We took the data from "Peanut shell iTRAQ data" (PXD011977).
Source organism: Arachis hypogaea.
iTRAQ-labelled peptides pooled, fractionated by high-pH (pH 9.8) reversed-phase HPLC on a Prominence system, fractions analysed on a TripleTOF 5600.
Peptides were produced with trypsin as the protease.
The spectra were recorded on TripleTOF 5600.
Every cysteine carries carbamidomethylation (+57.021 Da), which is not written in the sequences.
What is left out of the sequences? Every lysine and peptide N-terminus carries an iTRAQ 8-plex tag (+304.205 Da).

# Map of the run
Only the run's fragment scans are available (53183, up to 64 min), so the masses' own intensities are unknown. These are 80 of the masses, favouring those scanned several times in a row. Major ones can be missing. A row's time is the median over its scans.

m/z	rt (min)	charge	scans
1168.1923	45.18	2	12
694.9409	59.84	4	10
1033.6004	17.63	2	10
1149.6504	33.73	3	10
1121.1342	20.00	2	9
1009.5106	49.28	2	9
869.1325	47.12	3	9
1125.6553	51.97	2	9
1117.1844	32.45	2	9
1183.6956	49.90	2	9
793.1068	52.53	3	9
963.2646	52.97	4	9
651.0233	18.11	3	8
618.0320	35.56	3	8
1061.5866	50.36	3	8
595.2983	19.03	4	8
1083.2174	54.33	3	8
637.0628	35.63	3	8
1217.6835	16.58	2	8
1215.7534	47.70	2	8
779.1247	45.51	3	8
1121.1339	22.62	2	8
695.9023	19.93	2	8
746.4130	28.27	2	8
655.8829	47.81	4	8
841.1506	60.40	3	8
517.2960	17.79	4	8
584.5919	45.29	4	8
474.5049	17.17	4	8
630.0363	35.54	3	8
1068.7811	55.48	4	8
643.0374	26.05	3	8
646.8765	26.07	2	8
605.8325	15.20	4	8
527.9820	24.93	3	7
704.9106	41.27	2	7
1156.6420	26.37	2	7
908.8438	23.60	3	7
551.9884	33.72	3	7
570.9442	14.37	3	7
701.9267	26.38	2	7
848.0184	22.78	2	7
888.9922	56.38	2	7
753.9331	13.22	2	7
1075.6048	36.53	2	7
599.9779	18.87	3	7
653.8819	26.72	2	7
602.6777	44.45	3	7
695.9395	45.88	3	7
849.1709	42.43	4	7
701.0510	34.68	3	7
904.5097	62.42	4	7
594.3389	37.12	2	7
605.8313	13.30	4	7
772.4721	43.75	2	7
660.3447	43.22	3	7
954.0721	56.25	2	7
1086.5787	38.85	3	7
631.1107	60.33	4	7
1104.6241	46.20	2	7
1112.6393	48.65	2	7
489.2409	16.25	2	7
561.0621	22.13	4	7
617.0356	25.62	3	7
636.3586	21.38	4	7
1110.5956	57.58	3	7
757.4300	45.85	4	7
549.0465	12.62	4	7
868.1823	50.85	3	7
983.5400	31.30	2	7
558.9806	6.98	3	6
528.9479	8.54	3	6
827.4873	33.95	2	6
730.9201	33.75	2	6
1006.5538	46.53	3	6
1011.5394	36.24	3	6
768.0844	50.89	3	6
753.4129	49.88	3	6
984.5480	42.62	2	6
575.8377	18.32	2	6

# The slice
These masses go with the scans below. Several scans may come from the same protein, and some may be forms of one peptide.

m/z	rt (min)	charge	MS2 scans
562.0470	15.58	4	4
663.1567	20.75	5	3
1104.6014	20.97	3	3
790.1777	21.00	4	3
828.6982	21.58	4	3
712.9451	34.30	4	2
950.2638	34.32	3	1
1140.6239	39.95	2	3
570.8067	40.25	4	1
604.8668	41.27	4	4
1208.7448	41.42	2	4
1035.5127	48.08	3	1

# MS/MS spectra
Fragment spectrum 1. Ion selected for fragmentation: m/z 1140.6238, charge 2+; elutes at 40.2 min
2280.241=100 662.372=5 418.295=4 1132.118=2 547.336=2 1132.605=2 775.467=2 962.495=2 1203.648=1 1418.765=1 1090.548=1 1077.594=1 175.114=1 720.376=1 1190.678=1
Identified fragments: b1 = 418.295, b2 = 547.336, b3 = 662.372, y6 = 720.376, b4 = 775.467, y8 = 962.495, b7 = 1077.594, y9 = 1090.548, b8 = 1190.678, y10 = 1203.648
Best match: IEDLSSQLQNQAAQQFR [fairly high, 90%]
From: NAC-A/B domain-containing protein (Ahy_B10g103956, A0A444X4F5)

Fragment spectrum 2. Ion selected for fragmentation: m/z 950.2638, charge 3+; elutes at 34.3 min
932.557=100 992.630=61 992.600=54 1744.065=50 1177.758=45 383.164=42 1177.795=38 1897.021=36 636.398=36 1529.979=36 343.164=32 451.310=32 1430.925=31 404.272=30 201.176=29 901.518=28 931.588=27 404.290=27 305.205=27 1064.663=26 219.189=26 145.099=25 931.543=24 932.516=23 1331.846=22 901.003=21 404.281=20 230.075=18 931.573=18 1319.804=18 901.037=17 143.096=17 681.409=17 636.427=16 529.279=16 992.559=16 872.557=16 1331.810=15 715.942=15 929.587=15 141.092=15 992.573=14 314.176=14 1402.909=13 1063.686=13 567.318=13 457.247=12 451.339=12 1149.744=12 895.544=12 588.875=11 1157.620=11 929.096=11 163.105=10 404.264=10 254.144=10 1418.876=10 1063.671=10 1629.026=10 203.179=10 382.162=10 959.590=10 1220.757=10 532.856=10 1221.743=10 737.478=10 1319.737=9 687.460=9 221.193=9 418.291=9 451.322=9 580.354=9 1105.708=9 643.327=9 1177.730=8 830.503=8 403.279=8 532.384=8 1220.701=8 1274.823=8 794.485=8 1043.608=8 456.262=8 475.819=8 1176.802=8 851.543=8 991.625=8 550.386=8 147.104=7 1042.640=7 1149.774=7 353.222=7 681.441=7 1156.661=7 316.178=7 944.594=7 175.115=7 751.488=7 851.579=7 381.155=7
Identified fragments: y1 = 451.322, b3(2+) = 475.819, y2 = 580.354, y3 = 681.409, b8(2+) = 715.942, y4 = 794.485, b2 = 851.543, y5 = 895.544, y6 = 992.600, b4 = 1064.663, b5 = 1177.758, y8 = 1220.701, b6 = 1274.823, b7 = 1331.810, b9 = 1529.979, b10 = 1629.026, b11 = 1744.065
Best match: KNVNLPGVVVDLPTLTEK [high, 99%]
From: Pyruvate kinase (Ahy_A05g023588, A0A445D3V5)

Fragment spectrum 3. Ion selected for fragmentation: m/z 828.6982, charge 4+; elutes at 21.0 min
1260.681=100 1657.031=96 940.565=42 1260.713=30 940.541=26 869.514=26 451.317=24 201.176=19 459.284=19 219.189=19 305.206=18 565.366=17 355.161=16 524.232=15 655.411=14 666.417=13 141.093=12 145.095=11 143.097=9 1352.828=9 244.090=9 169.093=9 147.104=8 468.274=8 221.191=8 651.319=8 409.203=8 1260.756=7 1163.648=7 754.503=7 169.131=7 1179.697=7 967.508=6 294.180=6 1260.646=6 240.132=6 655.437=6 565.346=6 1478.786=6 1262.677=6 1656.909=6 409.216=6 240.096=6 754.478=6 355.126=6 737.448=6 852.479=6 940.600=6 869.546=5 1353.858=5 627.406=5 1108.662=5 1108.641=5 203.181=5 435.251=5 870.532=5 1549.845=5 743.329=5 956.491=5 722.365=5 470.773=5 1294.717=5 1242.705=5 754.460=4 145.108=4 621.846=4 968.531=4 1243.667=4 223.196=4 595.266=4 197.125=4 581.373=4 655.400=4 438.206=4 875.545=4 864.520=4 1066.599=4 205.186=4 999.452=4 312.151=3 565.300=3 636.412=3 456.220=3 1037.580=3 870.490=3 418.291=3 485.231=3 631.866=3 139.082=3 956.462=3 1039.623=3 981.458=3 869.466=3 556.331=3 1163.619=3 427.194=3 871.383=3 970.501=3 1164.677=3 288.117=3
Identified fragments: internal-DAPA = 355.161, y1 = 451.317, b2 = 459.284, b3 = 556.331, y2 = 565.366, y9-H2O(2+) = 621.846, b4 = 655.411, y3 = 666.417, y4 = 737.448, b5 = 754.478, y5 = 852.479, b6 = 869.514, b7 = 940.541, y6 = 967.508, b8 = 1037.580, b9 = 1108.641, y8 = 1163.619, y9-NH3 = 1243.667, y9 = 1260.681, b11 = 1294.717, b13-H2O = 1478.786, b14-H2O = 1549.845
Best match: PGPVVDAPAADTTADQQLPPVDDATNK [high, 99%]
From: NAC-A/B domain-containing protein (Ahy_B10g103956, A0A444X4F5)

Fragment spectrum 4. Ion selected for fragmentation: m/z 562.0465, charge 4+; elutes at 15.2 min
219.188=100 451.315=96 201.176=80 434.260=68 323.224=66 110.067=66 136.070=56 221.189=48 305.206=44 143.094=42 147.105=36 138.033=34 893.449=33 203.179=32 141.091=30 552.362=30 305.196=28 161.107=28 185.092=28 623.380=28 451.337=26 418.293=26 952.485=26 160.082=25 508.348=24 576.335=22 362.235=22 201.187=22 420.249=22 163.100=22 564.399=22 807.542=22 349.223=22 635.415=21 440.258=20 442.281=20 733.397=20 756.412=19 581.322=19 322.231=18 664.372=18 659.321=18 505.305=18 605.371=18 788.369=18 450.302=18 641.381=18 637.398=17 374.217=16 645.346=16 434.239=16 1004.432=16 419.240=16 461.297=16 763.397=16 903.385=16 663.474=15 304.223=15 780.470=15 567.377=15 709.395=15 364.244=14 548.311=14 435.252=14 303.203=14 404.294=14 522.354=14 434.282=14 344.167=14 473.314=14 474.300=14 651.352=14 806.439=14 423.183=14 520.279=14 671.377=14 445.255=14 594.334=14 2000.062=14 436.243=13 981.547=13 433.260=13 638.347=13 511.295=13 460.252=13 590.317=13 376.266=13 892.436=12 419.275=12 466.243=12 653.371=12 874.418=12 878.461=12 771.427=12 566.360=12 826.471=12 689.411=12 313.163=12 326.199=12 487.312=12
Identified fragments: nothing assigned
Best match: no confident match

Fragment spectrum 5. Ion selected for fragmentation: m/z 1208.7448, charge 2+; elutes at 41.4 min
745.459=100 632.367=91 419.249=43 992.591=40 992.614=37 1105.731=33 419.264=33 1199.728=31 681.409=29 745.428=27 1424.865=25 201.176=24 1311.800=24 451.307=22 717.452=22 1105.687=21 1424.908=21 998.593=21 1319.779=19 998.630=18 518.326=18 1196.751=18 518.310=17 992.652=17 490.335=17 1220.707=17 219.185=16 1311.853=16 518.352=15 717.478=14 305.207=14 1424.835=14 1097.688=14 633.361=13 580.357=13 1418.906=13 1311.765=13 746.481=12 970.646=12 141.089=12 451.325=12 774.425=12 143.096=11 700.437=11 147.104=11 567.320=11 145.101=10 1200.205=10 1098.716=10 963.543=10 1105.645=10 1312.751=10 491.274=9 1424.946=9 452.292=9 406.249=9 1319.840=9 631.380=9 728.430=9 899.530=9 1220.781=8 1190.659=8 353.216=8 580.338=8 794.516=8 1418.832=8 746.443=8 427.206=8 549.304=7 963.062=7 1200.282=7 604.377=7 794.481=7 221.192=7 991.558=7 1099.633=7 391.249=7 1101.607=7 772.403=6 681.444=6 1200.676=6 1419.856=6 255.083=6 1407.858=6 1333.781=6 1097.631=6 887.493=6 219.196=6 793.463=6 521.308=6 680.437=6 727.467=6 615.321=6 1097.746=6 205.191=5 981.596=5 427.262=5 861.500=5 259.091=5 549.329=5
Relative to scan 2, the neutral mass is about 432.29 Da lighter. Shared peaks include that scan's y1, y2, y3, y4, y6 and y8. Moved by the same mass: scan 2's b2 to 419.249 (b1 here), b4 to 632.367 (b3 here), b5 to 745.459 (b4 here), b7 to 899.530 (b6 here), b10 to 1196.751 (b9 here).
Identified fragments: internal-PGVV = 353.216, b1 = 419.249, y1 = 451.325, a2 = 490.335, b2 = 518.326, y2 = 580.357, a3 = 604.377, b3 = 632.367, y3 = 681.409, b4-NH3 = 728.430, b4 = 745.459, y4 = 794.481, b6 = 899.530, y6 = 992.591, b7 = 998.593, y7 = 1105.687, b9 = 1196.751, precursor-H2O(2+) = 1199.728, precursor-NH3(2+) = 1200.205, y8 = 1220.707, b10 = 1311.765, y9 = 1319.779, y10 = 1418.832, b11 = 1424.835
Best match: NVNLPGVVVDLPTLTEK [high, 99%]
From: Pyruvate kinase (Ahy_A05g023588, A0A445D3V5)

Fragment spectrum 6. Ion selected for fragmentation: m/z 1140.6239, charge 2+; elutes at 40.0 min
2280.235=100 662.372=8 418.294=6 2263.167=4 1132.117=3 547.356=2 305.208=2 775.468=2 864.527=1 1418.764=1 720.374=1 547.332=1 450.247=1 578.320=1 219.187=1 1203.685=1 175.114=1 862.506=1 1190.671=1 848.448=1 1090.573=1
The same precursor as scan 1 and at about the same time. Shared peaks include that scan's b1, b2, b3, b8 and y6.
Identified fragments: b1 = 418.294, y3 = 450.247, b2 = 547.332, b3 = 662.372, y6 = 720.374, y7 = 848.448, b8 = 1190.671
Best match: IEDLSSQLQNQAAQQFR [fairly high, 90%]
From: NAC-A/B domain-containing protein (Ahy_B10g103956, A0A444X4F5)

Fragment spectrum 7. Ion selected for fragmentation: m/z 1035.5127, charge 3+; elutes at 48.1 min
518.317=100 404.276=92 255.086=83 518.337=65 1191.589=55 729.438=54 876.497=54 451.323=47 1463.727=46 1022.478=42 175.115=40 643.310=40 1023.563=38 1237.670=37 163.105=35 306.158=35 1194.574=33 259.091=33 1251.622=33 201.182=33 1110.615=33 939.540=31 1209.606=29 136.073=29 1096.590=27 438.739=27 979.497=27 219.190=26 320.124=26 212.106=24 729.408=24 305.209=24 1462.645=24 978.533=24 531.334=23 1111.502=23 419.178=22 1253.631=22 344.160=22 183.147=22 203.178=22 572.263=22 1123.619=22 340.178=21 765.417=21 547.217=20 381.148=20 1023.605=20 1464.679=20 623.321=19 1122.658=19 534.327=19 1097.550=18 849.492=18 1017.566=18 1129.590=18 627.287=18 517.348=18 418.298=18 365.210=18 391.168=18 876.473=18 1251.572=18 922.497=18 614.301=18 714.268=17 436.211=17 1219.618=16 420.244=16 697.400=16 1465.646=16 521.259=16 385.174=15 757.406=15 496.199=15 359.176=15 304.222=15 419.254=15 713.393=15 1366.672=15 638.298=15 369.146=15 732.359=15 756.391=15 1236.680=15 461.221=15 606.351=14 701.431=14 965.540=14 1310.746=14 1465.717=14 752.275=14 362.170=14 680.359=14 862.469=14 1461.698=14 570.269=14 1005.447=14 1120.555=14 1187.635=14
Identified fragments: y1 = 175.115, tag ion = 305.209, b1 = 404.276, y5 = 623.321, b4-H2O = 757.406, y17(2+) = 1022.478, b16(2+) = 1097.550, b8 = 1191.589
Best match: VENQEGVMNFDDILRETDAFMVAR at M+1 [very low, 35%]
From: Pyruvate kinase (Ahy_A05g023588, A0A445D3V5), if the peptide is right

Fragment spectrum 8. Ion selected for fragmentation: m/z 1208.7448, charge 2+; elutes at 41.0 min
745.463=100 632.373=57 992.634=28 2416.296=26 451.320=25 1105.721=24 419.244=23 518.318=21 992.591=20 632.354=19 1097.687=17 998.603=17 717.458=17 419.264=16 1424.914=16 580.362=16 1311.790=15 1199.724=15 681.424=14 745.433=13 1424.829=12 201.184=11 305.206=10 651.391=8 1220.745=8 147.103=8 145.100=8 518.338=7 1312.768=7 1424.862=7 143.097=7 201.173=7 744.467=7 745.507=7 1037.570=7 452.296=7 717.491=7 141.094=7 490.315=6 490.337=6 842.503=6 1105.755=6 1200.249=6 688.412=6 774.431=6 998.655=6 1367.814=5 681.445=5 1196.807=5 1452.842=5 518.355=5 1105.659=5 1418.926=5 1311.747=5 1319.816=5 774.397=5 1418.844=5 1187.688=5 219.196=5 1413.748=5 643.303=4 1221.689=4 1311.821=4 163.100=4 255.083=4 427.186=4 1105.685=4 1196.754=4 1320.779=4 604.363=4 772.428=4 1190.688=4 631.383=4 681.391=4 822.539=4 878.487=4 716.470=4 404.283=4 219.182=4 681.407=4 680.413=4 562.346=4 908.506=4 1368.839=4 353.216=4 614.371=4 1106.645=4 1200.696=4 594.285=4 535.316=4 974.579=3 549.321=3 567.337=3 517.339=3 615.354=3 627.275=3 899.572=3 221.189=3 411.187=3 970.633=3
The same precursor as scan 5 and at about the same time. Shared peaks include scan 5's b10, b11, y1, y2, y3, y6, y7 and y10.
Identified fragments: internal-PGVV = 353.216, y1 = 451.320, a2 = 490.337, b2 = 518.318, y2-H2O = 562.346, y2 = 580.362, a3 = 604.363, b3 = 632.373, y9-H2O(2+) = 651.391, y3 = 681.407, a4 = 717.458, b4 = 745.463, b5 = 842.503, y6-H2O = 974.579, y6 = 992.591, b7 = 998.603, y7 = 1105.685, b9 = 1196.754, precursor-H2O(2+) = 1199.724, b10 = 1311.747, y10 = 1418.844, b11 = 1424.829
Best match: NVNLPGVVVDLPTLTEK [high, 99%]
From: Pyruvate kinase (Ahy_A05g023588, A0A445D3V5)

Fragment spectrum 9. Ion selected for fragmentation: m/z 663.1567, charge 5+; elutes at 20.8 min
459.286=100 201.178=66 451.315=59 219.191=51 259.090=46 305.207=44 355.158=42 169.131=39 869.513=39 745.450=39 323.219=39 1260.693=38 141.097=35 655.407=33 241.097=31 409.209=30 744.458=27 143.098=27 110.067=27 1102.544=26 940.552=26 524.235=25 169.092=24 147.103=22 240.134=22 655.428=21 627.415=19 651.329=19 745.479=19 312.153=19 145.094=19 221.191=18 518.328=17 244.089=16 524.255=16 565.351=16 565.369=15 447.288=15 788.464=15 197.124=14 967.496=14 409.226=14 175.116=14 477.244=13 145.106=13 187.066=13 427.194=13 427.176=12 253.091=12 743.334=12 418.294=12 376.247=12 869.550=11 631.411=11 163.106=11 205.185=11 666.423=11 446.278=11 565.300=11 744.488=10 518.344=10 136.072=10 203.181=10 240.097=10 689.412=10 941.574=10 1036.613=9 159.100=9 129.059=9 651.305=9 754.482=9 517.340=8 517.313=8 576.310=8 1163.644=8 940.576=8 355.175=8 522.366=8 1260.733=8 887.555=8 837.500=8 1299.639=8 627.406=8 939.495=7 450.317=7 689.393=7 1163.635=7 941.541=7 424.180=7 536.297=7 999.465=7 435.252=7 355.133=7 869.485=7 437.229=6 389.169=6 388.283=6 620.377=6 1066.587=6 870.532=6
The same neutral mass as scan 3, at another charge and at about the same time. Shared peaks include scan 3's b6, b7, y1, y2, y3, y6, y8 and y9.
Identified fragments: internal-ADTT = 389.169, internal-PPVD = 409.209, y1 = 451.315, b2 = 459.286, y2 = 565.369, a4 = 627.415, b4 = 655.407, y3 = 666.423, b5 = 754.482, b6 = 869.513, b7 = 940.552, y6 = 967.496, y7 = 1066.587, y18(2+) = 1102.544, y8 = 1163.635, y9 = 1260.693
Best match: PGPVVDAPAADTTADQQLPPVDDATNK [fairly high, 90%]
From: NAC-A/B domain-containing protein (Ahy_B10g103956, A0A444X4F5)

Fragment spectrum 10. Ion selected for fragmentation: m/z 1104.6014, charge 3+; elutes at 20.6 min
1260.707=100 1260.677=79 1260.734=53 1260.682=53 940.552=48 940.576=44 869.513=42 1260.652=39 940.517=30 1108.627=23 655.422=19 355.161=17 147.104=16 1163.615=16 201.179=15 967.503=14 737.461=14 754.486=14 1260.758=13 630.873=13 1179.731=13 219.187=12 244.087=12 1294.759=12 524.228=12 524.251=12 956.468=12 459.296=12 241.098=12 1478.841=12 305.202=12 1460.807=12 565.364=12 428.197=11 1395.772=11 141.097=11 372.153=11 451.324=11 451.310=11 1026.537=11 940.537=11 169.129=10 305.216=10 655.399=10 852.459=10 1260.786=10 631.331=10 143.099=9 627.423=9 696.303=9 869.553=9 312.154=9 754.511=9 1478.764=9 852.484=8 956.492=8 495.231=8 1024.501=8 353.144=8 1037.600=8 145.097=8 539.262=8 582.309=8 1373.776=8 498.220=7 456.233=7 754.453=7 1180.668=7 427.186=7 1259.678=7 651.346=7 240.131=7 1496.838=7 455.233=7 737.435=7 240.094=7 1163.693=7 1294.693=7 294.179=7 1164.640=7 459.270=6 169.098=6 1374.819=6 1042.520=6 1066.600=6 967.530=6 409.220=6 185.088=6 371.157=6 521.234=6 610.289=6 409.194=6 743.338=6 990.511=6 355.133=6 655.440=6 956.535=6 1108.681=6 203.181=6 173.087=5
Same neutral mass as scan 3, in a different charge state and at about the same time. Shared peaks include that scan's b11, y1, y2, y4, y5, y6, y8 and y9.
Identified fragments: internal-PVD = 312.154, internal-DAPA = 355.161, internal-DQQ = 372.153, internal-PVDD = 427.186, y1 = 451.324, internal-PVDDA = 498.220, y2 = 565.364, y8(2+) = 582.309, b4 = 655.399, y4 = 737.435, b5 = 754.486, y5 = 852.484, b6 = 869.513, b7 = 940.537, y6 = 967.503, b8 = 1037.600, b9 = 1108.627, y8 = 1163.615, y9 = 1260.677, b11 = 1294.693, y10 = 1373.776, b13-H2O = 1478.764
Best match: PGPVVDAPAADTTADQQLPPVDDATNK [high, 99%]
From: NAC-A/B domain-containing protein (Ahy_B10g103956, A0A444X4F5)

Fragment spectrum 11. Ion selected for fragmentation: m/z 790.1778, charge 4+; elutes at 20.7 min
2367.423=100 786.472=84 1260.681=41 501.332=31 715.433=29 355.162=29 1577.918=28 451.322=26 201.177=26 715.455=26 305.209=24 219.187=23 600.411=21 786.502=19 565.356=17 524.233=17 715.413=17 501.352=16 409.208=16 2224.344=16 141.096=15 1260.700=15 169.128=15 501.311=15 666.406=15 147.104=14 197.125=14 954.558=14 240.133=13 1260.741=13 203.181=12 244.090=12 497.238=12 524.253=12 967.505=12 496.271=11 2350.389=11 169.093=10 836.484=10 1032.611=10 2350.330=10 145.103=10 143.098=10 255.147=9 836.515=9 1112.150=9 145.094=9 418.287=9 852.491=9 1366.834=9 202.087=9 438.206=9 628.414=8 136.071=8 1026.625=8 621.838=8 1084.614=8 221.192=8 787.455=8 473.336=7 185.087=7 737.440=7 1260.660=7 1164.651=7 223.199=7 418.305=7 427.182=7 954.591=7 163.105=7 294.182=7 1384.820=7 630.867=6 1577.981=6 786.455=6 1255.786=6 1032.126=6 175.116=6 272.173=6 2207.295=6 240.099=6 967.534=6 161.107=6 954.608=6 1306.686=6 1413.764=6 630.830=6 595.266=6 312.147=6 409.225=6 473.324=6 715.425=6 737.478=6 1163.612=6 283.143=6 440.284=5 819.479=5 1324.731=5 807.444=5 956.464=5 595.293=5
Relative to scan 9, this peptide measures about 154.07 Da lighter. The peaks in common include that scan's y1, y2, y6, y8 and y9. Moved by the same mass: scan 9's b4 to 501.332 (b2 here), b5 to 600.411 (b3 here), b6 to 715.433 (b4 here), b7 to 786.472 (b5 here).
Identified fragments: internal-PPV = 294.182, internal-DAPA = 355.162, internal-PPVD = 409.208, internal-PVDD = 427.182, y1 = 451.322, a2 = 473.336, b2 = 501.332, y2 = 565.356, b3 = 600.411, y9-H2O(2+) = 621.838, y9(2+) = 630.830, y3 = 666.406, b4 = 715.433, y4 = 737.440, b5 = 786.472, b7 = 954.558, y6 = 967.505, y8 = 1163.612, y9 = 1260.681, b11-H2O = 1324.731, b12 = 1413.764
Best match: PVVDAPAADTTADQQLPPVDDATNK [high, 99%]
From: NAC-A/B domain-containing protein (Ahy_B10g103956, A0A444X4F5)

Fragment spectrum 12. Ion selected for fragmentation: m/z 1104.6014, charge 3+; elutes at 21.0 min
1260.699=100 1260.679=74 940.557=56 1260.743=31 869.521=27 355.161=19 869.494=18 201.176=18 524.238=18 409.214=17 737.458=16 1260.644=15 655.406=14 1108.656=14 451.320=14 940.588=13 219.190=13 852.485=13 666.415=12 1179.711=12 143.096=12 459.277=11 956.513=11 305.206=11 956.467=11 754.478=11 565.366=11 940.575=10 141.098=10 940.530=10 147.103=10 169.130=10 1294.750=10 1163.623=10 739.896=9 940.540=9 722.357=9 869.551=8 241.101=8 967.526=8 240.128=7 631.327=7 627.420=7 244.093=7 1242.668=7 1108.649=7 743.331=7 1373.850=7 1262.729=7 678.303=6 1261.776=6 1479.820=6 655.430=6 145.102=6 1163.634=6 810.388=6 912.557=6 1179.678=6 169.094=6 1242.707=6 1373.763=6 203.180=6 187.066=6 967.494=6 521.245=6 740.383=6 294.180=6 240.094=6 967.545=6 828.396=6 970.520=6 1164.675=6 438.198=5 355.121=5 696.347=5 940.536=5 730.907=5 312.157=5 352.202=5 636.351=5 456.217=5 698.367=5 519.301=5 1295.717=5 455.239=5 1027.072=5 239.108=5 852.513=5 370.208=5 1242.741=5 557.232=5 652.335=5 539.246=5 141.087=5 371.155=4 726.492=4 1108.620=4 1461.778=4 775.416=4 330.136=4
The same precursor as scan 10 and at about the same time. Shared peaks include scan 10's b9, y1, y2, y5, y6, y8, y9 and y10.
Identified fragments: internal-PPV = 294.180, internal-PVD = 312.157, internal-DAPA = 355.161, internal-QQL = 370.208, y1 = 451.320, internal-PPVDD = 524.238, y2 = 565.366, b4 = 655.406, y3 = 666.415, y4 = 737.458, b5 = 754.478, y5 = 852.485, b6 = 869.494, b7 = 940.540, y6 = 967.494, b9 = 1108.620, y8 = 1163.623, b10 = 1179.678, y9-H2O = 1242.668, y9 = 1260.679, y10 = 1373.763
Best match: PGPVVDAPAADTTADQQLPPVDDATNK [high, 99%]
From: NAC-A/B domain-containing protein (Ahy_B10g103956, A0A444X4F5)

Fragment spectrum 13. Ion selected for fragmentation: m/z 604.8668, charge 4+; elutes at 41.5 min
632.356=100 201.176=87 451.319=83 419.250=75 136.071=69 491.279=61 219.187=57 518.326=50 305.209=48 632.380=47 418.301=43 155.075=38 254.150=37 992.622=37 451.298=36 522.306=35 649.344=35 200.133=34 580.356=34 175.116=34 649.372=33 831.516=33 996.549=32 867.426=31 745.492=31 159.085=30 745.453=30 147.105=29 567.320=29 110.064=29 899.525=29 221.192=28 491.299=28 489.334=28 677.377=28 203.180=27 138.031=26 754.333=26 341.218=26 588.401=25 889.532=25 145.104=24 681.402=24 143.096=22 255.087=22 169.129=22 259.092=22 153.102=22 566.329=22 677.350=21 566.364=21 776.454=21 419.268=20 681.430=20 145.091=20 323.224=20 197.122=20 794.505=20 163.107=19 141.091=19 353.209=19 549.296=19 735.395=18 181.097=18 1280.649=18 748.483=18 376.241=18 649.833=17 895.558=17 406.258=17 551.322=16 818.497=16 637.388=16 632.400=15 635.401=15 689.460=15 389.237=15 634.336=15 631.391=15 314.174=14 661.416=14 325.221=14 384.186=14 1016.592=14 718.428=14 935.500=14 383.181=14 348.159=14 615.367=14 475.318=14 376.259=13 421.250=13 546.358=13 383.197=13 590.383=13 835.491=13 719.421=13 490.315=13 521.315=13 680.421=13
The same neutral mass as scan 5, at another charge and at about the same time. The peaks in common include scan 5's b1, b2, b3, b4, b6, y1, y2 and y3.
Identified fragments: y4-NH3(2+) = 389.237, b1 = 419.250, y1 = 451.319, b2 = 518.326, y2 = 580.356, b3 = 632.356, y3 = 681.402, b4 = 745.453, y4 = 794.505, y5 = 895.558, b6 = 899.525
Best match: NVNLPGVVVDLPTLTEK [high, 99%]
From: Pyruvate kinase (Ahy_A05g023588, A0A445D3V5)

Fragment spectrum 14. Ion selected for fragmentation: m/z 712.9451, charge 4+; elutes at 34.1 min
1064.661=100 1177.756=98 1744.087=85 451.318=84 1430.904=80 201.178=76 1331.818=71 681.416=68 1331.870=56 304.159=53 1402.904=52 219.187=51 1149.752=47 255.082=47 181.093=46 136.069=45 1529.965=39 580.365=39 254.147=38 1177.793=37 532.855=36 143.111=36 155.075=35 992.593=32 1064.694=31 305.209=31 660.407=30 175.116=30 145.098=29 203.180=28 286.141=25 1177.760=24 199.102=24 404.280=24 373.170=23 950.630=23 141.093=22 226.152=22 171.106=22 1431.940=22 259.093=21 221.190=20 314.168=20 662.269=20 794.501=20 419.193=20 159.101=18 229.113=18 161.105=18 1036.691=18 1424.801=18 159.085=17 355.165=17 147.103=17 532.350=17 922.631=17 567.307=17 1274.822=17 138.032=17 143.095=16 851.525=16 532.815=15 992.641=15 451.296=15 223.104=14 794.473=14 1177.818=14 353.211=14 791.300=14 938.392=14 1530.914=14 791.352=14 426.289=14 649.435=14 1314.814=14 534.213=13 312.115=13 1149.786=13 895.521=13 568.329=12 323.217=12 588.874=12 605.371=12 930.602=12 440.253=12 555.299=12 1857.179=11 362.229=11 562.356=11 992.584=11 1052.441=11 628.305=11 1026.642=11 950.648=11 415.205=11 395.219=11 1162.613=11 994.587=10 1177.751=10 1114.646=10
Same neutral mass as scan 2, in a different charge state and at about the same time. The peaks in common include that scan's b7, b9, b11, y1, y2, y3, y4 and y6.
Identified fragments: b2(2+) = 426.289, y1 = 451.318, y2-H2O = 562.356, y2 = 580.365, y9(2+) = 660.407, y3 = 681.416, y4 = 794.501, a3 = 922.631, b3 = 950.630, y6 = 992.593, b4 = 1064.661, b5 = 1177.751, b6 = 1274.822, b7-NH3 = 1314.814, b7 = 1331.818, a8 = 1402.904, b8 = 1430.904, b9 = 1529.965, b11 = 1744.087, b12 = 1857.179
Best match: KNVNLPGVVVDLPTLTEK [high, 99%]
From: Pyruvate kinase (Ahy_A05g023588, A0A445D3V5)

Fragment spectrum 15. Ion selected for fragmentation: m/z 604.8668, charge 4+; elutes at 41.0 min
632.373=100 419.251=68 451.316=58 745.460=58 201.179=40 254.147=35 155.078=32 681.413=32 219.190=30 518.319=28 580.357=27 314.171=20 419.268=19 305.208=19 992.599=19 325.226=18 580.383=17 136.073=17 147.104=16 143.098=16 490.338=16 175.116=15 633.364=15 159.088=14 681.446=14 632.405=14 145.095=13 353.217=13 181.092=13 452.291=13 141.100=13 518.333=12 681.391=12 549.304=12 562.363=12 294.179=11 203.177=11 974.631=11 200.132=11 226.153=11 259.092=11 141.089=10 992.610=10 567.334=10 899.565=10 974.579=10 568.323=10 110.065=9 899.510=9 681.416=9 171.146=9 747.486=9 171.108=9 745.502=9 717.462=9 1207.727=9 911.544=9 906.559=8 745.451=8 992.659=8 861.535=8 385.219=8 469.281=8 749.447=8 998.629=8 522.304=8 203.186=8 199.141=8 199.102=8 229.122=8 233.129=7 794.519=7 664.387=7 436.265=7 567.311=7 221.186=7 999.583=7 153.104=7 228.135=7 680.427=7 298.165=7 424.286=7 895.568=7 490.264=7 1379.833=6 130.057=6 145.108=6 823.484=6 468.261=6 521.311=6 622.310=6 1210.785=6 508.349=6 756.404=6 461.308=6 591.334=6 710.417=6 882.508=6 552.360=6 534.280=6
Same precursor as scan 13. Shared peaks include scan 13's b1, b2, b4, b6, y1, y2 and y3.
Identified fragments: internal-PGV = 254.147, internal-VVD = 314.171, internal-PGVV = 353.217, b1 = 419.251, y1 = 451.316, a2 = 490.338, b2 = 518.319, internal-PGVVVD = 567.311, y2 = 580.357, b3 = 632.373, y3-NH3 = 664.387, y3 = 681.413, b4 = 745.451, b6-NH3 = 882.508, b6 = 899.510, y6-H2O = 974.579, y6 = 992.599, y16(2+) = 999.583
Best match: NVNLPGVVVDLPTLTEK [high, 99%]
From: Pyruvate kinase (Ahy_A05g023588, A0A445D3V5)

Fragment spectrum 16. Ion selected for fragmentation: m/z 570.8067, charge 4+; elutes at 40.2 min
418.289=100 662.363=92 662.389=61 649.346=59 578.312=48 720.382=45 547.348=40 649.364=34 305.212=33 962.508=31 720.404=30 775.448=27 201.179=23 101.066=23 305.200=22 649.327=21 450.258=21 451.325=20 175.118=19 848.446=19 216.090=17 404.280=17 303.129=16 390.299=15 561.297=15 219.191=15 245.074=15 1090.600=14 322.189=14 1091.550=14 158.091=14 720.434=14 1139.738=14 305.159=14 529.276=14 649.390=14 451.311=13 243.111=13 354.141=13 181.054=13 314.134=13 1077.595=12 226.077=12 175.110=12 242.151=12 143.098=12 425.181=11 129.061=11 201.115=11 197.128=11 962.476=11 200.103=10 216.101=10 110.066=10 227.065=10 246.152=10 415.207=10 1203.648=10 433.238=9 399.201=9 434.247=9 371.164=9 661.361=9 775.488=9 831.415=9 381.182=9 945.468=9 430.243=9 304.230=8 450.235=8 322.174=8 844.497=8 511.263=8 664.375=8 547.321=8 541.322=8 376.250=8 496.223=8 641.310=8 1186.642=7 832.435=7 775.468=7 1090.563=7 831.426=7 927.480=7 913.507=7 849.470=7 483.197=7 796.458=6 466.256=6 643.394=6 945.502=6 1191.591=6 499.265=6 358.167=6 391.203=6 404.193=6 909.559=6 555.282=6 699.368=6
Same neutral mass as scan 1, in a different charge state and at about the same time. The peaks in common include that scan's b1, b2, b3, b7, y6, y8, y9 and y10.
Identified fragments: y1-NH3 = 158.091, y1 = 175.118, internal-SSQ = 303.129, y2-NH3 = 305.159, tag ion = 305.212, y2 = 322.189, a1 = 390.299, internal-QAAQ = 399.201, internal-QQF = 404.193, b1 = 418.289, b2 = 547.348, y4 = 578.312, y5 = 649.346, b3 = 662.363, y6 = 720.382, b4 = 775.448, y7-NH3 = 831.415, y7 = 848.446, y8-NH3 = 945.468, y8 = 962.476, b7 = 1077.595, y9 = 1090.563, y10 = 1203.648
Best match: IEDLSSQLQNQAAQQFR [high, 99%]
From: NAC-A/B domain-containing protein (Ahy_B10g103956, A0A444X4F5)

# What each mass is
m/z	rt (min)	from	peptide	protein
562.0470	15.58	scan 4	unknown	-
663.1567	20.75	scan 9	PGPVVDAPAADTTADQQLPPVDDATNK	NAC-A/B domain-containing protein (A0A444X4F5)
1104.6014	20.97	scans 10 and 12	PGPVVDAPAADTTADQQLPPVDDATNK	NAC-A/B domain-containing protein (A0A444X4F5)
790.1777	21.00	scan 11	PVVDAPAADTTADQQLPPVDDATNK	NAC-A/B domain-containing protein (A0A444X4F5)
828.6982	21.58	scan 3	PGPVVDAPAADTTADQQLPPVDDATNK	NAC-A/B domain-containing protein (A0A444X4F5)
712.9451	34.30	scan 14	KNVNLPGVVVDLPTLTEK	Pyruvate kinase (A0A445D3V5)
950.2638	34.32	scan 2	KNVNLPGVVVDLPTLTEK	Pyruvate kinase (A0A445D3V5)
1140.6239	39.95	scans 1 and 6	IEDLSSQLQNQAAQQFR	NAC-A/B domain-containing protein (A0A444X4F5)
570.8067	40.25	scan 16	IEDLSSQLQNQAAQQFR	NAC-A/B domain-containing protein (A0A444X4F5)
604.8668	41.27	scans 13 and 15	NVNLPGVVVDLPTLTEK	Pyruvate kinase (A0A445D3V5)
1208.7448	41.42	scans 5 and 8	NVNLPGVVVDLPTLTEK	Pyruvate kinase (A0A445D3V5)
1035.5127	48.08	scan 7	VENQEGVMNFDDILRETDAFMVAR at M+1 (only a guess)	Pyruvate kinase (A0A445D3V5), if the peptide is right

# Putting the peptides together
- Scans 1, 3, 6, 9, 10, 11, 12 and 16: 3 peptides of NAC-A/B domain-containing protein (Ahy_B10g103956, A0A444X4F5). These scans cover residues 3-29 and 138-154 of its 227 residues.
- Scans 2, 5, 8, 13, 14 and 15: 2 peptides of Pyruvate kinase (Ahy_A05g023588, A0A445D3V5). These scans cover residues 176-193 of its 510 residues. Scan 7 may belong here too.